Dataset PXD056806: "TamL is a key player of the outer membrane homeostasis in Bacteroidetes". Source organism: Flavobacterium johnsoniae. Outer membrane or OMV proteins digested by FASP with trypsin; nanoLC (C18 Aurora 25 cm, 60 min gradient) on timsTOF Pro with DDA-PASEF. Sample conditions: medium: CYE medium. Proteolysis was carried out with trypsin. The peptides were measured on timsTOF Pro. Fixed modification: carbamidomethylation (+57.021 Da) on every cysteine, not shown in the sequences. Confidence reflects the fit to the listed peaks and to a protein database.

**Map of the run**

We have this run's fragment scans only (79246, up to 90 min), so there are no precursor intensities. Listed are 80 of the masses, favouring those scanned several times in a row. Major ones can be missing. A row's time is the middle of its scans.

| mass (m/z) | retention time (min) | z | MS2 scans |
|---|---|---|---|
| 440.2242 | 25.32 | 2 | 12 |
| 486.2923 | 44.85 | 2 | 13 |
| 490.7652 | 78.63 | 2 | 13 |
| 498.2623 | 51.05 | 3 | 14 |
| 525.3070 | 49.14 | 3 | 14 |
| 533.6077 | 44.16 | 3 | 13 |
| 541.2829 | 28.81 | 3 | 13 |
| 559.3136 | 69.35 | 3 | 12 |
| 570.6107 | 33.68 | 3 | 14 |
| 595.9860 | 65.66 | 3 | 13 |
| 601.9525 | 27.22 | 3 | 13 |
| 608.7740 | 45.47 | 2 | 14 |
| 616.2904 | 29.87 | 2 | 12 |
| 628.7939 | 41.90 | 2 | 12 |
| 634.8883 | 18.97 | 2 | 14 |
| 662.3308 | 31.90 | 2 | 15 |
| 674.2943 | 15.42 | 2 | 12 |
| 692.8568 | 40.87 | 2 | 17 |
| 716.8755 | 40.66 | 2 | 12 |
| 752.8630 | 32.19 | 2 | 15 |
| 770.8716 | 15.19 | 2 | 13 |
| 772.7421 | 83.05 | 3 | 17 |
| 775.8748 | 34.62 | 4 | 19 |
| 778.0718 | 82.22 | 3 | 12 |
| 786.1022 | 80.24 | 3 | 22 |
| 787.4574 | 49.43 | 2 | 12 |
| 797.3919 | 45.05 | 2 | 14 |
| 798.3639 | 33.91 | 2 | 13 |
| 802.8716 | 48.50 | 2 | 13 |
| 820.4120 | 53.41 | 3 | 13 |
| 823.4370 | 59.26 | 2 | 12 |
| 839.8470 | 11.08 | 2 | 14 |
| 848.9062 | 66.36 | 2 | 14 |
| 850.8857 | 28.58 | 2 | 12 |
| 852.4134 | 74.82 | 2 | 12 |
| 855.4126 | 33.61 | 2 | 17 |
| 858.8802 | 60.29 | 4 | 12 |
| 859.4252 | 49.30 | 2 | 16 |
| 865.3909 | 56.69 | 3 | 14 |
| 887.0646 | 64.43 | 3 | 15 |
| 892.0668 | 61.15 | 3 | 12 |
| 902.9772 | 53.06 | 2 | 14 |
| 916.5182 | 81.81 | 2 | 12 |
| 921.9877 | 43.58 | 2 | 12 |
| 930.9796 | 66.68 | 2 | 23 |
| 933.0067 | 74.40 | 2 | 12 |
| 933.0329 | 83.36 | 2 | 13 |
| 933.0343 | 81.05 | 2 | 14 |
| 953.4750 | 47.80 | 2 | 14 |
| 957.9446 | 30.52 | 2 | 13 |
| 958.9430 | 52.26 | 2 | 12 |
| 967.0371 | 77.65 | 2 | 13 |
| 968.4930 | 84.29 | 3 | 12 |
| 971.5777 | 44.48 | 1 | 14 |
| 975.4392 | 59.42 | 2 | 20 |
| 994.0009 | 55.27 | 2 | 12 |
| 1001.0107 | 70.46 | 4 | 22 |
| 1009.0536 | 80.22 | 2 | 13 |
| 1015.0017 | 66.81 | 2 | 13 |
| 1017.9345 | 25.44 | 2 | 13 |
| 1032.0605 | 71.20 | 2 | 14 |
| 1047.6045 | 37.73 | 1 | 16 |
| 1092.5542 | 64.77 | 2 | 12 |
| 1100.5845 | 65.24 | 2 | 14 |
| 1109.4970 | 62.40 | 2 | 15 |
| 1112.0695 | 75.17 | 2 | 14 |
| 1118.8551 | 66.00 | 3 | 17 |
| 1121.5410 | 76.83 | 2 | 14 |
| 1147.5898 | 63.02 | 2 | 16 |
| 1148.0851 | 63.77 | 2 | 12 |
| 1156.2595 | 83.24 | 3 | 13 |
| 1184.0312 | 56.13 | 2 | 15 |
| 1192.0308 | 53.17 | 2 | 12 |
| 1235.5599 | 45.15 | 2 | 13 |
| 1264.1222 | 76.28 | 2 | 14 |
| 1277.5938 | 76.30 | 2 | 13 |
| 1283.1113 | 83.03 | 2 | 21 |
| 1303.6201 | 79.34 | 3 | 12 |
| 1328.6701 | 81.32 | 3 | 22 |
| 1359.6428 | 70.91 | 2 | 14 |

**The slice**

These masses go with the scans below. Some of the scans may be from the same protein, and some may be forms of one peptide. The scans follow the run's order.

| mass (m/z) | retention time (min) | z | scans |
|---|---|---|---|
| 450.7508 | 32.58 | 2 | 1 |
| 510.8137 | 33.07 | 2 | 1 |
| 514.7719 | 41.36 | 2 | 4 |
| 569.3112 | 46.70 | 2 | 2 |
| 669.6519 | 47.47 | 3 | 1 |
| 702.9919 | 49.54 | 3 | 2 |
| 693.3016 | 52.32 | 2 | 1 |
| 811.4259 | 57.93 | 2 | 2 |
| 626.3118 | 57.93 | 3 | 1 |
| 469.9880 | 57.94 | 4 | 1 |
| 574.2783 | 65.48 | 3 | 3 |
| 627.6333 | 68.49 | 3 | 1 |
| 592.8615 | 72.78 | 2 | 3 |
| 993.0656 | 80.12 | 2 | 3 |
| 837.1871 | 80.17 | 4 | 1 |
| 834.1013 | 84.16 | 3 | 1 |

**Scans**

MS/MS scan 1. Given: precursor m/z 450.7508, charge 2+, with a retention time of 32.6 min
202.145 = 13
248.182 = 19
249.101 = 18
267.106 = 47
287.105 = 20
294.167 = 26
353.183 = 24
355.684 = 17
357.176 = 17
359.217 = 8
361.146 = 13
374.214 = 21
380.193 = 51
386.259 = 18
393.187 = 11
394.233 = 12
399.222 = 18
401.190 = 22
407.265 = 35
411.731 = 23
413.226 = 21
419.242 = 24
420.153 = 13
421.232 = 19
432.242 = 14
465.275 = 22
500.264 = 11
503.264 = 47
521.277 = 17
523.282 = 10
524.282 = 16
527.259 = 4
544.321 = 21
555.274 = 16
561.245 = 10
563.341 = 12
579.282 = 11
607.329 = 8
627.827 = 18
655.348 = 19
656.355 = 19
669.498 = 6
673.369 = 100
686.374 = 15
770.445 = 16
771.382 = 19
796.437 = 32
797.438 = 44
Call: NIEHLFK (confidence 90%)
Peak labels:
357.176 b3
407.265 y3
544.321 y4
607.329 b5
655.348 y5-H2O
673.369 y5

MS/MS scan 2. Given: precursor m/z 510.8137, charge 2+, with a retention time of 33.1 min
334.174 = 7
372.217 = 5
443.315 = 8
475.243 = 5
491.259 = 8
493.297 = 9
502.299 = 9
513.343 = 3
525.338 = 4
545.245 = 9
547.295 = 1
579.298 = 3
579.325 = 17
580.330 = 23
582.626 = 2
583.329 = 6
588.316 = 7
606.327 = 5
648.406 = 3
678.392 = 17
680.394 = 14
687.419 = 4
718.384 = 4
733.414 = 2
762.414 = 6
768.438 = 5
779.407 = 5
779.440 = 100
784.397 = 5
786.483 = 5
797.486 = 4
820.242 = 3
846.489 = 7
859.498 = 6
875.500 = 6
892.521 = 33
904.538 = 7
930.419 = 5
Call: KITVAYGLR (confidence 99%)
Peak labels:
334.174 int VAY
491.259 y4-NH3
502.299 prec-NH3 2+
513.343 b5
579.325 y5
678.392 y6
733.414 b7
762.414 y7-NH3
779.440 y7
875.500 y8-NH3
892.521 y8

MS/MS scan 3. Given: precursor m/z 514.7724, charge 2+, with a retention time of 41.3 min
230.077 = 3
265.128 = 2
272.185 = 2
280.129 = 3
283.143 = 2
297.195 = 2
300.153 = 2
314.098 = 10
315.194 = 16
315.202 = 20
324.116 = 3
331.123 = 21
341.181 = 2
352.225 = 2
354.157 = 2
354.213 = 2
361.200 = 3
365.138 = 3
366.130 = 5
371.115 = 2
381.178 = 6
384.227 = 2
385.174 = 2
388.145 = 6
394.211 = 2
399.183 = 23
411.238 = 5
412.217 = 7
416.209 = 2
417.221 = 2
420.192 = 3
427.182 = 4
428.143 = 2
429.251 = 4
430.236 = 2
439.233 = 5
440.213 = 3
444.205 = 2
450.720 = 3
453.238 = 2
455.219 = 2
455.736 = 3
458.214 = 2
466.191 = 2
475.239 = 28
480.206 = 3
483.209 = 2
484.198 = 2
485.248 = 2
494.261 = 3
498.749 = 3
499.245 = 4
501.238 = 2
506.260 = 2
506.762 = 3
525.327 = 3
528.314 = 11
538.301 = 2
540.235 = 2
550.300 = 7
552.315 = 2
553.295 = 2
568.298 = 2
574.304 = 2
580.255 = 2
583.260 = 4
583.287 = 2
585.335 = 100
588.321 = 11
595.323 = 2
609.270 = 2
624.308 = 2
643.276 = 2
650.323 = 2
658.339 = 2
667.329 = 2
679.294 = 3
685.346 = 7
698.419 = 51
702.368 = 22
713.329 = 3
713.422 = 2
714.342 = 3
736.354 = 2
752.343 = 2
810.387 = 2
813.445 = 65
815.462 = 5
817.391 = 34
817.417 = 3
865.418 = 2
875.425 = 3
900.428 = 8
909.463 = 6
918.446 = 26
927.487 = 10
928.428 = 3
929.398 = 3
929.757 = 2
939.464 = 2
Call: no peptide assigned

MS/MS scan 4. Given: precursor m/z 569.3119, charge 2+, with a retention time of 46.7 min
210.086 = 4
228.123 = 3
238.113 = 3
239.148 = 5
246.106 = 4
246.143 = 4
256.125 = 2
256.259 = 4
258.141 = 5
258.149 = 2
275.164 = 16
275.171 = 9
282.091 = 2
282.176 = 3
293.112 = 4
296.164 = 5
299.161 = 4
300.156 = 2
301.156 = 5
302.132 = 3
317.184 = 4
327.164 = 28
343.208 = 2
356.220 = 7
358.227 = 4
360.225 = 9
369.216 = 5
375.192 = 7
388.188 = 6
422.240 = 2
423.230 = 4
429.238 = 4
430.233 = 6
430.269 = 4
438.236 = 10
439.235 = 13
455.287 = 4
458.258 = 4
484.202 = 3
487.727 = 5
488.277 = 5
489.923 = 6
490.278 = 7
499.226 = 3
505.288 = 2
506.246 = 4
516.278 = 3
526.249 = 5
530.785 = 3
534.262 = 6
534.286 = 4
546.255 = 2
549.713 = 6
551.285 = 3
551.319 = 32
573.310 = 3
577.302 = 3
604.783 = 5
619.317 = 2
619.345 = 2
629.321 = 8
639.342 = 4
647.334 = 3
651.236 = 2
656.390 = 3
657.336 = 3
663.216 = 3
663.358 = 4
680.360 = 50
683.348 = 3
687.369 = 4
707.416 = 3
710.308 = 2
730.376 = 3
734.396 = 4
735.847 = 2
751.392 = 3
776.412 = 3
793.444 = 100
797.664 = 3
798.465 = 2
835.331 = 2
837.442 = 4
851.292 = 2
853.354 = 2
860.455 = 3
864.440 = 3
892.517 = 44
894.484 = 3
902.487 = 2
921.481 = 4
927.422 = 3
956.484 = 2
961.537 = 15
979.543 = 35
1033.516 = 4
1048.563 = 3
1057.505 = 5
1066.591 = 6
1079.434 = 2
Call: ASSVLEIYQK (confidence 99%)
Peak labels:
246.106 b3
258.149 y2-NH3
275.171 y2
327.164 b4-H2O
356.220 int LEI
430.269 a5
438.236 y3
455.287 int VLEI
458.258 b5
490.278 y8 2+
534.286 y4-NH3
551.319 y4
680.360 y5
776.412 y6-NH3
793.444 y6
892.517 y7
961.537 y8-H2O
979.543 y8
1048.563 y9-H2O
1066.591 y9

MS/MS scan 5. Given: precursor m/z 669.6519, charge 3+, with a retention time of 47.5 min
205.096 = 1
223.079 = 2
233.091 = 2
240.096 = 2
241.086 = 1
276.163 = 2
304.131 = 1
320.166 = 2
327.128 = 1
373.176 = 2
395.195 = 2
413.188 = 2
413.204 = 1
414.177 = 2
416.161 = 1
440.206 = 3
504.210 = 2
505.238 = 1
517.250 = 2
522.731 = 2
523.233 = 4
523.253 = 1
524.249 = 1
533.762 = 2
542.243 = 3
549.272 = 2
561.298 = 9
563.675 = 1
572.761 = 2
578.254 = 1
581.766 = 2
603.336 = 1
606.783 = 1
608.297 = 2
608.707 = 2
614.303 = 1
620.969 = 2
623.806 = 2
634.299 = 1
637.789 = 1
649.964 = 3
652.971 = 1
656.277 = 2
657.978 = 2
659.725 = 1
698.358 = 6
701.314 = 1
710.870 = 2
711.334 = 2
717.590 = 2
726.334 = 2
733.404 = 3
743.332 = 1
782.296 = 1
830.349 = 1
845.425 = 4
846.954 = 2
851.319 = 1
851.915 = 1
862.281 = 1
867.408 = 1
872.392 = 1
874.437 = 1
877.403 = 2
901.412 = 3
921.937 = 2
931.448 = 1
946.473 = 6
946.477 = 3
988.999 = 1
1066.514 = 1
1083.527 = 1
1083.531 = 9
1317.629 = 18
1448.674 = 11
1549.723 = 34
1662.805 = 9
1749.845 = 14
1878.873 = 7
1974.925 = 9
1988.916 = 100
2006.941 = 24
Call: QESITMAYHTFHGVETR (confidence 99%)
Peak labels:
240.096 b2-H2O
276.163 y2
304.131 int TMA
327.128 b3-H2O
522.731 b9-NH3 2+
533.762 y9-NH3 2+
542.243 b5-NH3
561.298 y5
572.761 b10-H2O 2+
581.766 b10 2+
623.806 y10 2+
698.358 y6
743.332 b7-H2O
845.425 y7
946.473 y8
1066.514 y9-NH3
1083.531 y9
1317.629 y11
1448.674 y12
1549.723 y13
1662.805 y14
1749.845 y15
1878.873 y16
2006.941 prec

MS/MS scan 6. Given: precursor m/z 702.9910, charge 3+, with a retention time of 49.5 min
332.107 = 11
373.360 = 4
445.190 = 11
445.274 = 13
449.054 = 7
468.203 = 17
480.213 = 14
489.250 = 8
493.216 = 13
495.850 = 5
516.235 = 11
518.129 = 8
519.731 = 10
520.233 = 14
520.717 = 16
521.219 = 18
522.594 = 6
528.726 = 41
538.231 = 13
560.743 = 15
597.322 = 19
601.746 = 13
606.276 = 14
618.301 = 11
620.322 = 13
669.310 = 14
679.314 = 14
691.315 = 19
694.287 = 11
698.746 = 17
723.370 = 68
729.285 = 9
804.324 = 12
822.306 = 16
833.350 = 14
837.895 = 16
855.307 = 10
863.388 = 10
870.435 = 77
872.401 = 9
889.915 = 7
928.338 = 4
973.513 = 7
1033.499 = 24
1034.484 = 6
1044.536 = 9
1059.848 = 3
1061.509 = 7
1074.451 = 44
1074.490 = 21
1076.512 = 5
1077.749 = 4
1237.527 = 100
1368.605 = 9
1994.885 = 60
Call: LSEDNKDNSAYFYDLNAK (confidence 90%)
Peak labels:
332.107 int SED
445.190 b4
445.274 y4
493.216 b9-H2O 2+
528.726 b10-H2O 2+
669.310 b6-H2O
723.370 y6
870.435 y7
1033.499 y8
1074.451 b10
1237.527 b11

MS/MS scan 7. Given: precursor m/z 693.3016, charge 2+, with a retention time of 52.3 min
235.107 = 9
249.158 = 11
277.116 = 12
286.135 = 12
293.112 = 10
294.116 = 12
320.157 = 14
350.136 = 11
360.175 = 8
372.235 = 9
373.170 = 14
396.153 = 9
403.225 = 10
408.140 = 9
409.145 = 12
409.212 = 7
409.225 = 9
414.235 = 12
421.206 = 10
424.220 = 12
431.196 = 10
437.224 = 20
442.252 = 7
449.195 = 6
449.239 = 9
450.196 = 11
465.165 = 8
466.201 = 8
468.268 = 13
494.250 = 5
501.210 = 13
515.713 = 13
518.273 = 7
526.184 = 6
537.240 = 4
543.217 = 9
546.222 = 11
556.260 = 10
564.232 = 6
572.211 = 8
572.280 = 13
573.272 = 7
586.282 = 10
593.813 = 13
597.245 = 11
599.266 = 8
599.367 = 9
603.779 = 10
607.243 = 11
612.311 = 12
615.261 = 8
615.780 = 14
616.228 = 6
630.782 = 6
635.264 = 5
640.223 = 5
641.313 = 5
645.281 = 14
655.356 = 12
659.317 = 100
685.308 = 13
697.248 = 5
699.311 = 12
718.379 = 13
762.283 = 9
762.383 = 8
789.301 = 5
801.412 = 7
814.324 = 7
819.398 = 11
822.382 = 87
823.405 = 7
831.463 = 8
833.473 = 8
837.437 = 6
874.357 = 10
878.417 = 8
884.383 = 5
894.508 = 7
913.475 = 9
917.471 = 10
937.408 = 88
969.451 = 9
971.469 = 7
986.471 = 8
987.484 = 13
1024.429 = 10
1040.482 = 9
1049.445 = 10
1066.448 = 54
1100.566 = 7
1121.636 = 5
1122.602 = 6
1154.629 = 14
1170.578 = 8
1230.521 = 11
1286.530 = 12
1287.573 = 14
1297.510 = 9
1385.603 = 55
Call: VGYEDYSYFSR (confidence 99%)
Peak labels:
320.157 b3
350.136 int GYE
408.140 int YED
409.225 y3
421.206 a4
431.196 b4-H2O
449.195 b4
465.165 int GYED
546.222 b5-H2O
564.232 b5
572.280 y4
615.261 y9 2+
635.264 y10-NH3 2+
641.313 y5-H2O
659.317 y5
814.324 b7
822.382 y6
937.408 y7
1066.448 y8
1286.530 y10
1385.603 prec

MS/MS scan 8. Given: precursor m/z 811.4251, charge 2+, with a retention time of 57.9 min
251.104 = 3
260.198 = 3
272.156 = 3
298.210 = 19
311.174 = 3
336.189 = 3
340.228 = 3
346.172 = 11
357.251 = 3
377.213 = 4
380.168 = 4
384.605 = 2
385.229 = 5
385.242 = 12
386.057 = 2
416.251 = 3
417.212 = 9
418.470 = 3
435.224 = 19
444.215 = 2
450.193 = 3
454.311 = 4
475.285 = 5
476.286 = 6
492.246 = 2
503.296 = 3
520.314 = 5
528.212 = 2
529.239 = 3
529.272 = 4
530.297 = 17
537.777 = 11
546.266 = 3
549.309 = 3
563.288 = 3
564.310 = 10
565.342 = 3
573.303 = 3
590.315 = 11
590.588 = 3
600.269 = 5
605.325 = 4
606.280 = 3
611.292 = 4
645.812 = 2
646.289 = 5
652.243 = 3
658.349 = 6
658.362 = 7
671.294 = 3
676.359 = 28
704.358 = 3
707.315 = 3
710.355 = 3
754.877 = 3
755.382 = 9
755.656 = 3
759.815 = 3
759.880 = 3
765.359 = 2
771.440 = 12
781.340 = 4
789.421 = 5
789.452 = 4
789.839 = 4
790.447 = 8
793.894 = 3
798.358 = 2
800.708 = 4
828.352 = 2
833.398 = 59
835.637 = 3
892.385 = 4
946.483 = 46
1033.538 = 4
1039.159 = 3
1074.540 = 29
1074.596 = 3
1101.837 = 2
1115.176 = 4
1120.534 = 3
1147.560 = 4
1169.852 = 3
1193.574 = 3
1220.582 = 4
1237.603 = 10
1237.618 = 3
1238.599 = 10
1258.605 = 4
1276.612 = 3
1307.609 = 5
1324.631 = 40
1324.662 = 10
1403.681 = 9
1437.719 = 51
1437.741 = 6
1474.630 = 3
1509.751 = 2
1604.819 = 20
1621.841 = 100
Call: LAISYQLNEDQSIK (confidence 99%)
Peak labels:
251.104 int SY
260.198 y2
298.210 b3
357.251 a4
385.242 b4
435.224 int AISY
475.285 y4
492.246 int ISYQ
530.297 b5-H2O
537.777 y9 2+
590.315 y5
658.362 b6-H2O
676.359 b6
710.355 y12-H2O 2+
754.877 y13 2+
771.440 b7-H2O
789.452 b7
833.398 y7
946.483 y8
1074.540 y9
1147.560 b10
1220.582 y10-NH3
1237.603 y10
1238.599 y10 isotope
1258.605 b11-NH3
1307.609 y11-NH3
1324.631 y11
1437.719 y12
1621.841 prec

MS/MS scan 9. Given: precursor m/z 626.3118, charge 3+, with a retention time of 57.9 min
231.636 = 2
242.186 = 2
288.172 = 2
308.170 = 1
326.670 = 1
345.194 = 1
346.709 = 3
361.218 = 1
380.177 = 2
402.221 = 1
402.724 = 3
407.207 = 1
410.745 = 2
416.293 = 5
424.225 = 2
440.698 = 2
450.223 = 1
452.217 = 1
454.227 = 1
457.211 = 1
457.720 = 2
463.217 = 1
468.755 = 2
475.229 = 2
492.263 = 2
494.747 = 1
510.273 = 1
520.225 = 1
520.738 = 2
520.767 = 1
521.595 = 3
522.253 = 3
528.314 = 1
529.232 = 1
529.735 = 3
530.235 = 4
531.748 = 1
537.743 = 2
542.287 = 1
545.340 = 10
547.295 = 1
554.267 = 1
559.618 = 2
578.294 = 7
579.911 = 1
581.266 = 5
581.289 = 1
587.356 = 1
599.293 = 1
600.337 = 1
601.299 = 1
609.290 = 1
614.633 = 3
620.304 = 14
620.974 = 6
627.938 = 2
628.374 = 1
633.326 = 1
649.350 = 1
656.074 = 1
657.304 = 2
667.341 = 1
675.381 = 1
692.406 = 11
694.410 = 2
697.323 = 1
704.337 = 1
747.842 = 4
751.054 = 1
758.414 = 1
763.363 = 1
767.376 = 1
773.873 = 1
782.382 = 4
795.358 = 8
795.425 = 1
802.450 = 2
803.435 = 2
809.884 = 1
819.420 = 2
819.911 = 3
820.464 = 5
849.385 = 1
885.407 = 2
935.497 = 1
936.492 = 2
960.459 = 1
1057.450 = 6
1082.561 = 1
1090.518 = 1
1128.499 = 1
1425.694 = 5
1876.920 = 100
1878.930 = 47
Call: GSGLHEVDFDQFEIKR (confidence 99%)
Peak labels:
308.170 int GLH
346.709 y5 2+
402.221 y6-NH3 2+
410.745 y6 2+
416.293 y3
424.225 a5
452.217 b5
520.225 b10-H2O 2+
528.314 y4-NH3
529.232 b10 2+
545.340 y4
578.294 y14 3+
581.266 b6
599.293 y9 2+
620.304 prec-H2O 3+
675.381 y5-NH3
692.406 y5
704.337 y11-H2O 2+
795.358 b8
802.450 y6-H2O
803.435 y6-NH3
820.464 y6
935.497 y7
1057.450 b10
1082.561 y8
1425.694 y11
1876.920 prec

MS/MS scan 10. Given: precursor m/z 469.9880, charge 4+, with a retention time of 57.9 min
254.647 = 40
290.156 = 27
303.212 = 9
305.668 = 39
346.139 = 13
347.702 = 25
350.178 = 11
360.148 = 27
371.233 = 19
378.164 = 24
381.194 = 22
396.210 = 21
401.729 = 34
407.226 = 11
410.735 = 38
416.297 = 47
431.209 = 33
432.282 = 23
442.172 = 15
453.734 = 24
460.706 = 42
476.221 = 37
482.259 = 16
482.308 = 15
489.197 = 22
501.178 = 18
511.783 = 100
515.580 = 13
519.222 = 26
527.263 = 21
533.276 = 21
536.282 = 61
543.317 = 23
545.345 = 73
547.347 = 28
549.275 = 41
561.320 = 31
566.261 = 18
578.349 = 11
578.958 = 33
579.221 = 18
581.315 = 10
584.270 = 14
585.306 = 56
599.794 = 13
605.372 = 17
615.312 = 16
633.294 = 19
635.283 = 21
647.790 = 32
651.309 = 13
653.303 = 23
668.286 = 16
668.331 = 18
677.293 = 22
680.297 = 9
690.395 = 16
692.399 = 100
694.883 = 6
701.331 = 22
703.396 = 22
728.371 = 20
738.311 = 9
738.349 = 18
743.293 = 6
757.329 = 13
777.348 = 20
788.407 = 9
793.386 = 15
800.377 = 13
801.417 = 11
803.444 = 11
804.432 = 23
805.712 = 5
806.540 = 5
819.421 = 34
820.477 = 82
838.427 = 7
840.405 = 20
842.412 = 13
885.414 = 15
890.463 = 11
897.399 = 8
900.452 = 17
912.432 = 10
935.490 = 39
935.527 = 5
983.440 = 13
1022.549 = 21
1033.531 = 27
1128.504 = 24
The same neutral mass as scan 9, in a different charge state and at about the same time. Shared peaks include that scan's y3, y4, y5, y6, y6 2+ and y7.
Call: GSGLHEVDFDQFEIKR (confidence 90%)
Peak labels:
303.212 y2
401.729 y6-H2O 2+
410.735 y6 2+
416.297 y3
533.276 y8-NH3 2+
545.345 y4
692.399 y5
777.348 b8-H2O
803.444 y6-NH3
820.477 y6
838.427 y13 2+
935.490 y7

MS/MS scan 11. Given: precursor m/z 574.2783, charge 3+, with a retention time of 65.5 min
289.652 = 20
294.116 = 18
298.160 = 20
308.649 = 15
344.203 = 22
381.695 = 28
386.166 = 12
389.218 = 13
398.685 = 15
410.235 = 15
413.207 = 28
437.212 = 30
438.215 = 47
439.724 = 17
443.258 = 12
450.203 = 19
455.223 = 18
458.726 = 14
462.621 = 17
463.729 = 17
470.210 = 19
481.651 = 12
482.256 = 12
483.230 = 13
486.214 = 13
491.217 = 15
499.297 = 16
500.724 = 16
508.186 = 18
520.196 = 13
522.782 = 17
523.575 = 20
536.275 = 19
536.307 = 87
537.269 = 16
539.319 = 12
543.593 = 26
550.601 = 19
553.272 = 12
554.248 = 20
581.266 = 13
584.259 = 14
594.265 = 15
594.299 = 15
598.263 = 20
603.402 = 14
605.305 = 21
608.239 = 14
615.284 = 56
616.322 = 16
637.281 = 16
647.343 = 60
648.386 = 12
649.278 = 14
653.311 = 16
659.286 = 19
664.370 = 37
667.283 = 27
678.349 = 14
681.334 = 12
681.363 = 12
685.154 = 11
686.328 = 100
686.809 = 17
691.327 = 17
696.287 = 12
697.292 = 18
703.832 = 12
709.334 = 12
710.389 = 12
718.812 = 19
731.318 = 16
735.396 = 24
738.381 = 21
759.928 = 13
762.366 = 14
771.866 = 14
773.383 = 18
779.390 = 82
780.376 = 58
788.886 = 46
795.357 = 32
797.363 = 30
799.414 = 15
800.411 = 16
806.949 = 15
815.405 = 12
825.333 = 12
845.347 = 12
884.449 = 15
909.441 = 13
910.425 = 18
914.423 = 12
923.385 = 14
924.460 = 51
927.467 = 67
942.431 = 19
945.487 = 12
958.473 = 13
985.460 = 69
Against scan 9, this peptide measures about 156.10 Da lighter. Shared peaks include scan 9's b6 and b8. Shifted by that mass: that scan's y5 to 536.307 (y4 here), y6 to 664.370 (y5 here), y7 to 779.390 (y6 here).
Call: GSGLHEVDFDQFEIK (confidence 99%)
Peak labels:
437.212 int GLHE
455.223 y7-NH3 2+
463.729 y7 2+
491.217 int EVDF
536.307 y4
553.272 a6
581.266 b6
584.259 b11-H2O 2+
647.343 y5-NH3
664.370 y5
703.832 y11 2+
731.318 b13 2+
762.366 y6-NH3
779.390 y6
780.376 y13-NH3 2+
788.886 y13 2+
795.357 b8
909.441 y7-NH3
942.431 b9

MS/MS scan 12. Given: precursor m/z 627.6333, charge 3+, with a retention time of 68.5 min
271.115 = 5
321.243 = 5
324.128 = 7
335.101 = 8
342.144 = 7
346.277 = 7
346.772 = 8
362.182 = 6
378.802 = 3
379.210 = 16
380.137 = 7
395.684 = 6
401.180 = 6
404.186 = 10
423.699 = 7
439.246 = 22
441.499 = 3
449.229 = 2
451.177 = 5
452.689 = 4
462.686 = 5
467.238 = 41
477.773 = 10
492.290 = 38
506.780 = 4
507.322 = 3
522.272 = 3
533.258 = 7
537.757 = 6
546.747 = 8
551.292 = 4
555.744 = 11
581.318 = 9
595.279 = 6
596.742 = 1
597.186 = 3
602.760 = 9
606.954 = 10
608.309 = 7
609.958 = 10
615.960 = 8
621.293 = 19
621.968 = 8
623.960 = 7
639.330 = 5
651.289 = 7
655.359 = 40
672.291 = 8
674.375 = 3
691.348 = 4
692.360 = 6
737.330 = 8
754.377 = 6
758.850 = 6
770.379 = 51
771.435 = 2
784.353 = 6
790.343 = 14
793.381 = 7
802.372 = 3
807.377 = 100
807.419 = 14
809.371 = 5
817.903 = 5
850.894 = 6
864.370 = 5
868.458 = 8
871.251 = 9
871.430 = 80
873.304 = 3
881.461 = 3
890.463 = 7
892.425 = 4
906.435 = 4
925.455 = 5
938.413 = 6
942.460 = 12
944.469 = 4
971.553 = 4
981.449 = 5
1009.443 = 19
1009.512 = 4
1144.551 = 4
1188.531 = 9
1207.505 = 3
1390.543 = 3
Call: unknown
A peptide near this m/z would explain some peaks: RYFPQDMATDYIGFR, charge 3, m/z 627.30; its peaks: y3 379.210, b3 467.238, y4 492.290, y5 655.359, y6 770.379, b6 807.377, y7 871.430, b7 938.413, y10 1188.531

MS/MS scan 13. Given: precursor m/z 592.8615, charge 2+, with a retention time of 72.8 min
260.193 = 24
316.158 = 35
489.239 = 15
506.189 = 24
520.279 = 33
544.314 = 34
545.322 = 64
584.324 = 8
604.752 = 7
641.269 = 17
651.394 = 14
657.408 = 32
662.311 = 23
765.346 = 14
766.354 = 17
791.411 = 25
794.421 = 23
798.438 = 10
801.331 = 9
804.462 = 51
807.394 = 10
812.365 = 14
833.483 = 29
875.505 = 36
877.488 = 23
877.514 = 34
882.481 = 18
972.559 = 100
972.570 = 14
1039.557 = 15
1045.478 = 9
Call: VIPAFIGQALR (confidence 99%)
Peak labels:
544.314 y5
657.408 y6
804.462 y7
875.505 y8
972.559 y9

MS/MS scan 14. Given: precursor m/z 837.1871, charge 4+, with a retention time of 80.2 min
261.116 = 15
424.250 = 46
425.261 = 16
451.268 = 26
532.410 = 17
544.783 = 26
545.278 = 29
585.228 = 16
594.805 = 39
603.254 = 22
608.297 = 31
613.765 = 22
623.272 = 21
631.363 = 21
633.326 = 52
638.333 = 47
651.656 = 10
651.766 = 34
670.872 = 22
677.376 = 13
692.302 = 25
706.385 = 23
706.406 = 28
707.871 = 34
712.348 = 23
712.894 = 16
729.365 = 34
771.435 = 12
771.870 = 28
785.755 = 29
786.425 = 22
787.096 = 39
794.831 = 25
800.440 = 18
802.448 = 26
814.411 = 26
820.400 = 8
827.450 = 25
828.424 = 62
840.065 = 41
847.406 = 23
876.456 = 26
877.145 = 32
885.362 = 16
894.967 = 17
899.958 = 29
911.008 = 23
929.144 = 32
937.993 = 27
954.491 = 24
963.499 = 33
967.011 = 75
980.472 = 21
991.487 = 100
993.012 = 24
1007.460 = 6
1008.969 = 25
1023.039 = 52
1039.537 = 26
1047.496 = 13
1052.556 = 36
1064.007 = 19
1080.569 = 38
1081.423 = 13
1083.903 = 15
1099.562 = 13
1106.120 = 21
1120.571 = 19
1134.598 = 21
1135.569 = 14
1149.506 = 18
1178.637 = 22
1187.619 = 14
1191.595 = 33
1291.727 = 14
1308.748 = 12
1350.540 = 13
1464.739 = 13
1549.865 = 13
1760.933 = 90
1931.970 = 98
Call: LLHSDYVYPVNIGNPDEITIKDFAEEIIK (confidence 90%)
Peak labels:
451.268 b4
544.783 b9 2+
631.363 y5
707.871 b12 2+
729.365 b6
785.755 y21 3+
828.424 b7
937.993 y16 2+
963.499 a8
991.487 b8
1023.039 y18 2+
1187.619 b10
1760.933 y15
1931.970 y17

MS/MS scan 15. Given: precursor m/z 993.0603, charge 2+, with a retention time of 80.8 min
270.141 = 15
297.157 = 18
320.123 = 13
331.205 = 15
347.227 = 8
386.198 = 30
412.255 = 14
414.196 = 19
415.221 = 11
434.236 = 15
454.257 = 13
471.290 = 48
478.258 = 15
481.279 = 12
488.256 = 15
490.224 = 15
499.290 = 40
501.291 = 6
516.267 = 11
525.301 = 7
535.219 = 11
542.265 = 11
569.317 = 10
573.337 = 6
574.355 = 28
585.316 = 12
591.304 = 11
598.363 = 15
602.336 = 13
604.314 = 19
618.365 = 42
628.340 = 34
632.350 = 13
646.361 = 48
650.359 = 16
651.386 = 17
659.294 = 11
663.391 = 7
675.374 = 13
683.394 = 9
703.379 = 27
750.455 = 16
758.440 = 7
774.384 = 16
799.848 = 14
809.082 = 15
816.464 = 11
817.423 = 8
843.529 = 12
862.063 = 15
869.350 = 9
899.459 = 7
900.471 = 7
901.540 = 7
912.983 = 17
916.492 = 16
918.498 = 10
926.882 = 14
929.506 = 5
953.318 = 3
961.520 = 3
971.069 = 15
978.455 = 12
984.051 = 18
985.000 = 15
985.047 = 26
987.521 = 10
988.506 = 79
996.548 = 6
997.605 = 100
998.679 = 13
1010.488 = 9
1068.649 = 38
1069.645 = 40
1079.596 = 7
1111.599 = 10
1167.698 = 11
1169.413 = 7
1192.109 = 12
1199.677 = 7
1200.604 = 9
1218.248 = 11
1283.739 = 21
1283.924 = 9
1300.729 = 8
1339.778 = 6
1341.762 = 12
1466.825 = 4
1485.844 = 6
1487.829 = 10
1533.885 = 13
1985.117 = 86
Call: no peptide assigned
A peptide near this m/z would explain some peaks: GGSALLFGNVAPGGIVNLVTK, charge 2, m/z 992.56; its peaks: y3 347.227, b6 499.290, y5 574.355, b7 646.361, b8 703.379, b9 817.423, y8 843.529, b10 916.492, b11 987.521, y10 997.605, y11 1068.649, y15 1485.844

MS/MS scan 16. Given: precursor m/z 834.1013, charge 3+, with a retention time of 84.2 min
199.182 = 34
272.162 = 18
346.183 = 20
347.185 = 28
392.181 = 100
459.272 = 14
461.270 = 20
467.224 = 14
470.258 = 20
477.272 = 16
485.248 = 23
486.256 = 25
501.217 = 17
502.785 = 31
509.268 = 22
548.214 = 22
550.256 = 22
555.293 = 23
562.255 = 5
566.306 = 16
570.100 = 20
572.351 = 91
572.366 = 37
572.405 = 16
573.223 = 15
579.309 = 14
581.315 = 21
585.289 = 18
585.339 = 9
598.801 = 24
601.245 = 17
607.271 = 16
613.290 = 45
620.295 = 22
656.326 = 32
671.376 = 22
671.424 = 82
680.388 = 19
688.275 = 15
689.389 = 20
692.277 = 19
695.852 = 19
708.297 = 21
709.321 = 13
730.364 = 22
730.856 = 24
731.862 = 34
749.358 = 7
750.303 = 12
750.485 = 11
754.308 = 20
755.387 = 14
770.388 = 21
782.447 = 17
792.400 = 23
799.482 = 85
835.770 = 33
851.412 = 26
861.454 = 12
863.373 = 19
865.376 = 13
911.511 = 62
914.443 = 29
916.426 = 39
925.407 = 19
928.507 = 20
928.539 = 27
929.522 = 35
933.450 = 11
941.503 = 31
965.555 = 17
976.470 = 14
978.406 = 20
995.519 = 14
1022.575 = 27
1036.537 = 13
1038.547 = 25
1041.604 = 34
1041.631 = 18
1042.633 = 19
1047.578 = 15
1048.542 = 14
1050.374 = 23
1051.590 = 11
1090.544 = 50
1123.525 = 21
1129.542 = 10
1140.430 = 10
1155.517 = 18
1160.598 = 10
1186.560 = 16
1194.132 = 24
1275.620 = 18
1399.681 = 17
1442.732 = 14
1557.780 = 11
Call: LDYIDGADLIANNAIEQVILNGR (confidence 99%)
Peak labels:
346.183 y3
392.181 b3
459.272 y4
572.351 y5
620.295 b5
671.424 y6
782.447 y7-NH3
799.482 y7
863.373 b8
911.511 y8-NH3
928.507 y8
976.470 b9
1041.604 y9
1160.598 b11
1194.132 y22 2+

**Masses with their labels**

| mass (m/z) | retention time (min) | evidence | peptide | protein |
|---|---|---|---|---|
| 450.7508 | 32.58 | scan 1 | NIEHLFK | UDP-glucuronate decarboxylase (A5FL45) |
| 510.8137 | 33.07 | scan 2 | KITVAYGLR | isocitrate dehydrogenase (NADP(+)) (A5FHV3) |
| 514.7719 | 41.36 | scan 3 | unassigned | - |
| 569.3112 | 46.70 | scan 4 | ASSVLEIYQK | isocitrate dehydrogenase (NADP(+)) (A5FHV3) |
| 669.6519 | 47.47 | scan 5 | QESITMAYHTFHGVETR | UDP-glucuronate decarboxylase (A5FL45) |
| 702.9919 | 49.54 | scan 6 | LSEDNKDNSAYFYDLNAK | isocitrate dehydrogenase (NADP(+)) (A5FHV3) |
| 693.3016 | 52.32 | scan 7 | VGYEDYSYFSR | Transcriptional regulator, AraC family (A5FJ56) |
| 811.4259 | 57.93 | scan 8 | LAISYQLNEDQSIK | isocitrate dehydrogenase (NADP(+)) (A5FHV3) |
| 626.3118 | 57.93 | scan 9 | GSGLHEVDFDQFEIKR | Transcriptional regulator, AraC family (A5FJ56) |
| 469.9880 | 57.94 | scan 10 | GSGLHEVDFDQFEIKR | Transcriptional regulator, AraC family (A5FJ56) |
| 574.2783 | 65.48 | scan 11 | GSGLHEVDFDQFEIK | Transcriptional regulator, AraC family (A5FJ56) |
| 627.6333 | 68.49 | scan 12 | unassigned | - |
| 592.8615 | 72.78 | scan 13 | VIPAFIGQALR | UDP-glucuronate decarboxylase (A5FL45) |
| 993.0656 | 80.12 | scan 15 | unassigned | - |
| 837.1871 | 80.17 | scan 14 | LLHSDYVYPVNIGNPDEITIKDFAEEIIK | UDP-glucuronate decarboxylase (A5FL45) |
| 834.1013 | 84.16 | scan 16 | LDYIDGADLIANNAIEQVILNGR | isocitrate dehydrogenase (NADP(+)) (A5FHV3) |

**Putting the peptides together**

- Scans 1, 5, 13 and 14: 4 peptides of UDP-glucuronate decarboxylase (Fjoh_1037, A5FL45). These scans cover residues 41-47, 153-169, 188-198 and 227-255 of its 327 residues.
- Scans 2, 4, 6, 8 and 16: 5 peptides of isocitrate dehydrogenase (NADP(+)) (Fjoh_2180, A5FHV3). These scans cover residues 222-231, 279-296, 443-451, 508-521 and 589-611 of its 793 residues.
- Scans 7, 9, 10 and 11: 3 peptides of Transcriptional regulator, AraC family (Fjoh_1732, A5FJ56). These scans cover residues 53-68 and 259-269 of its 286 residues.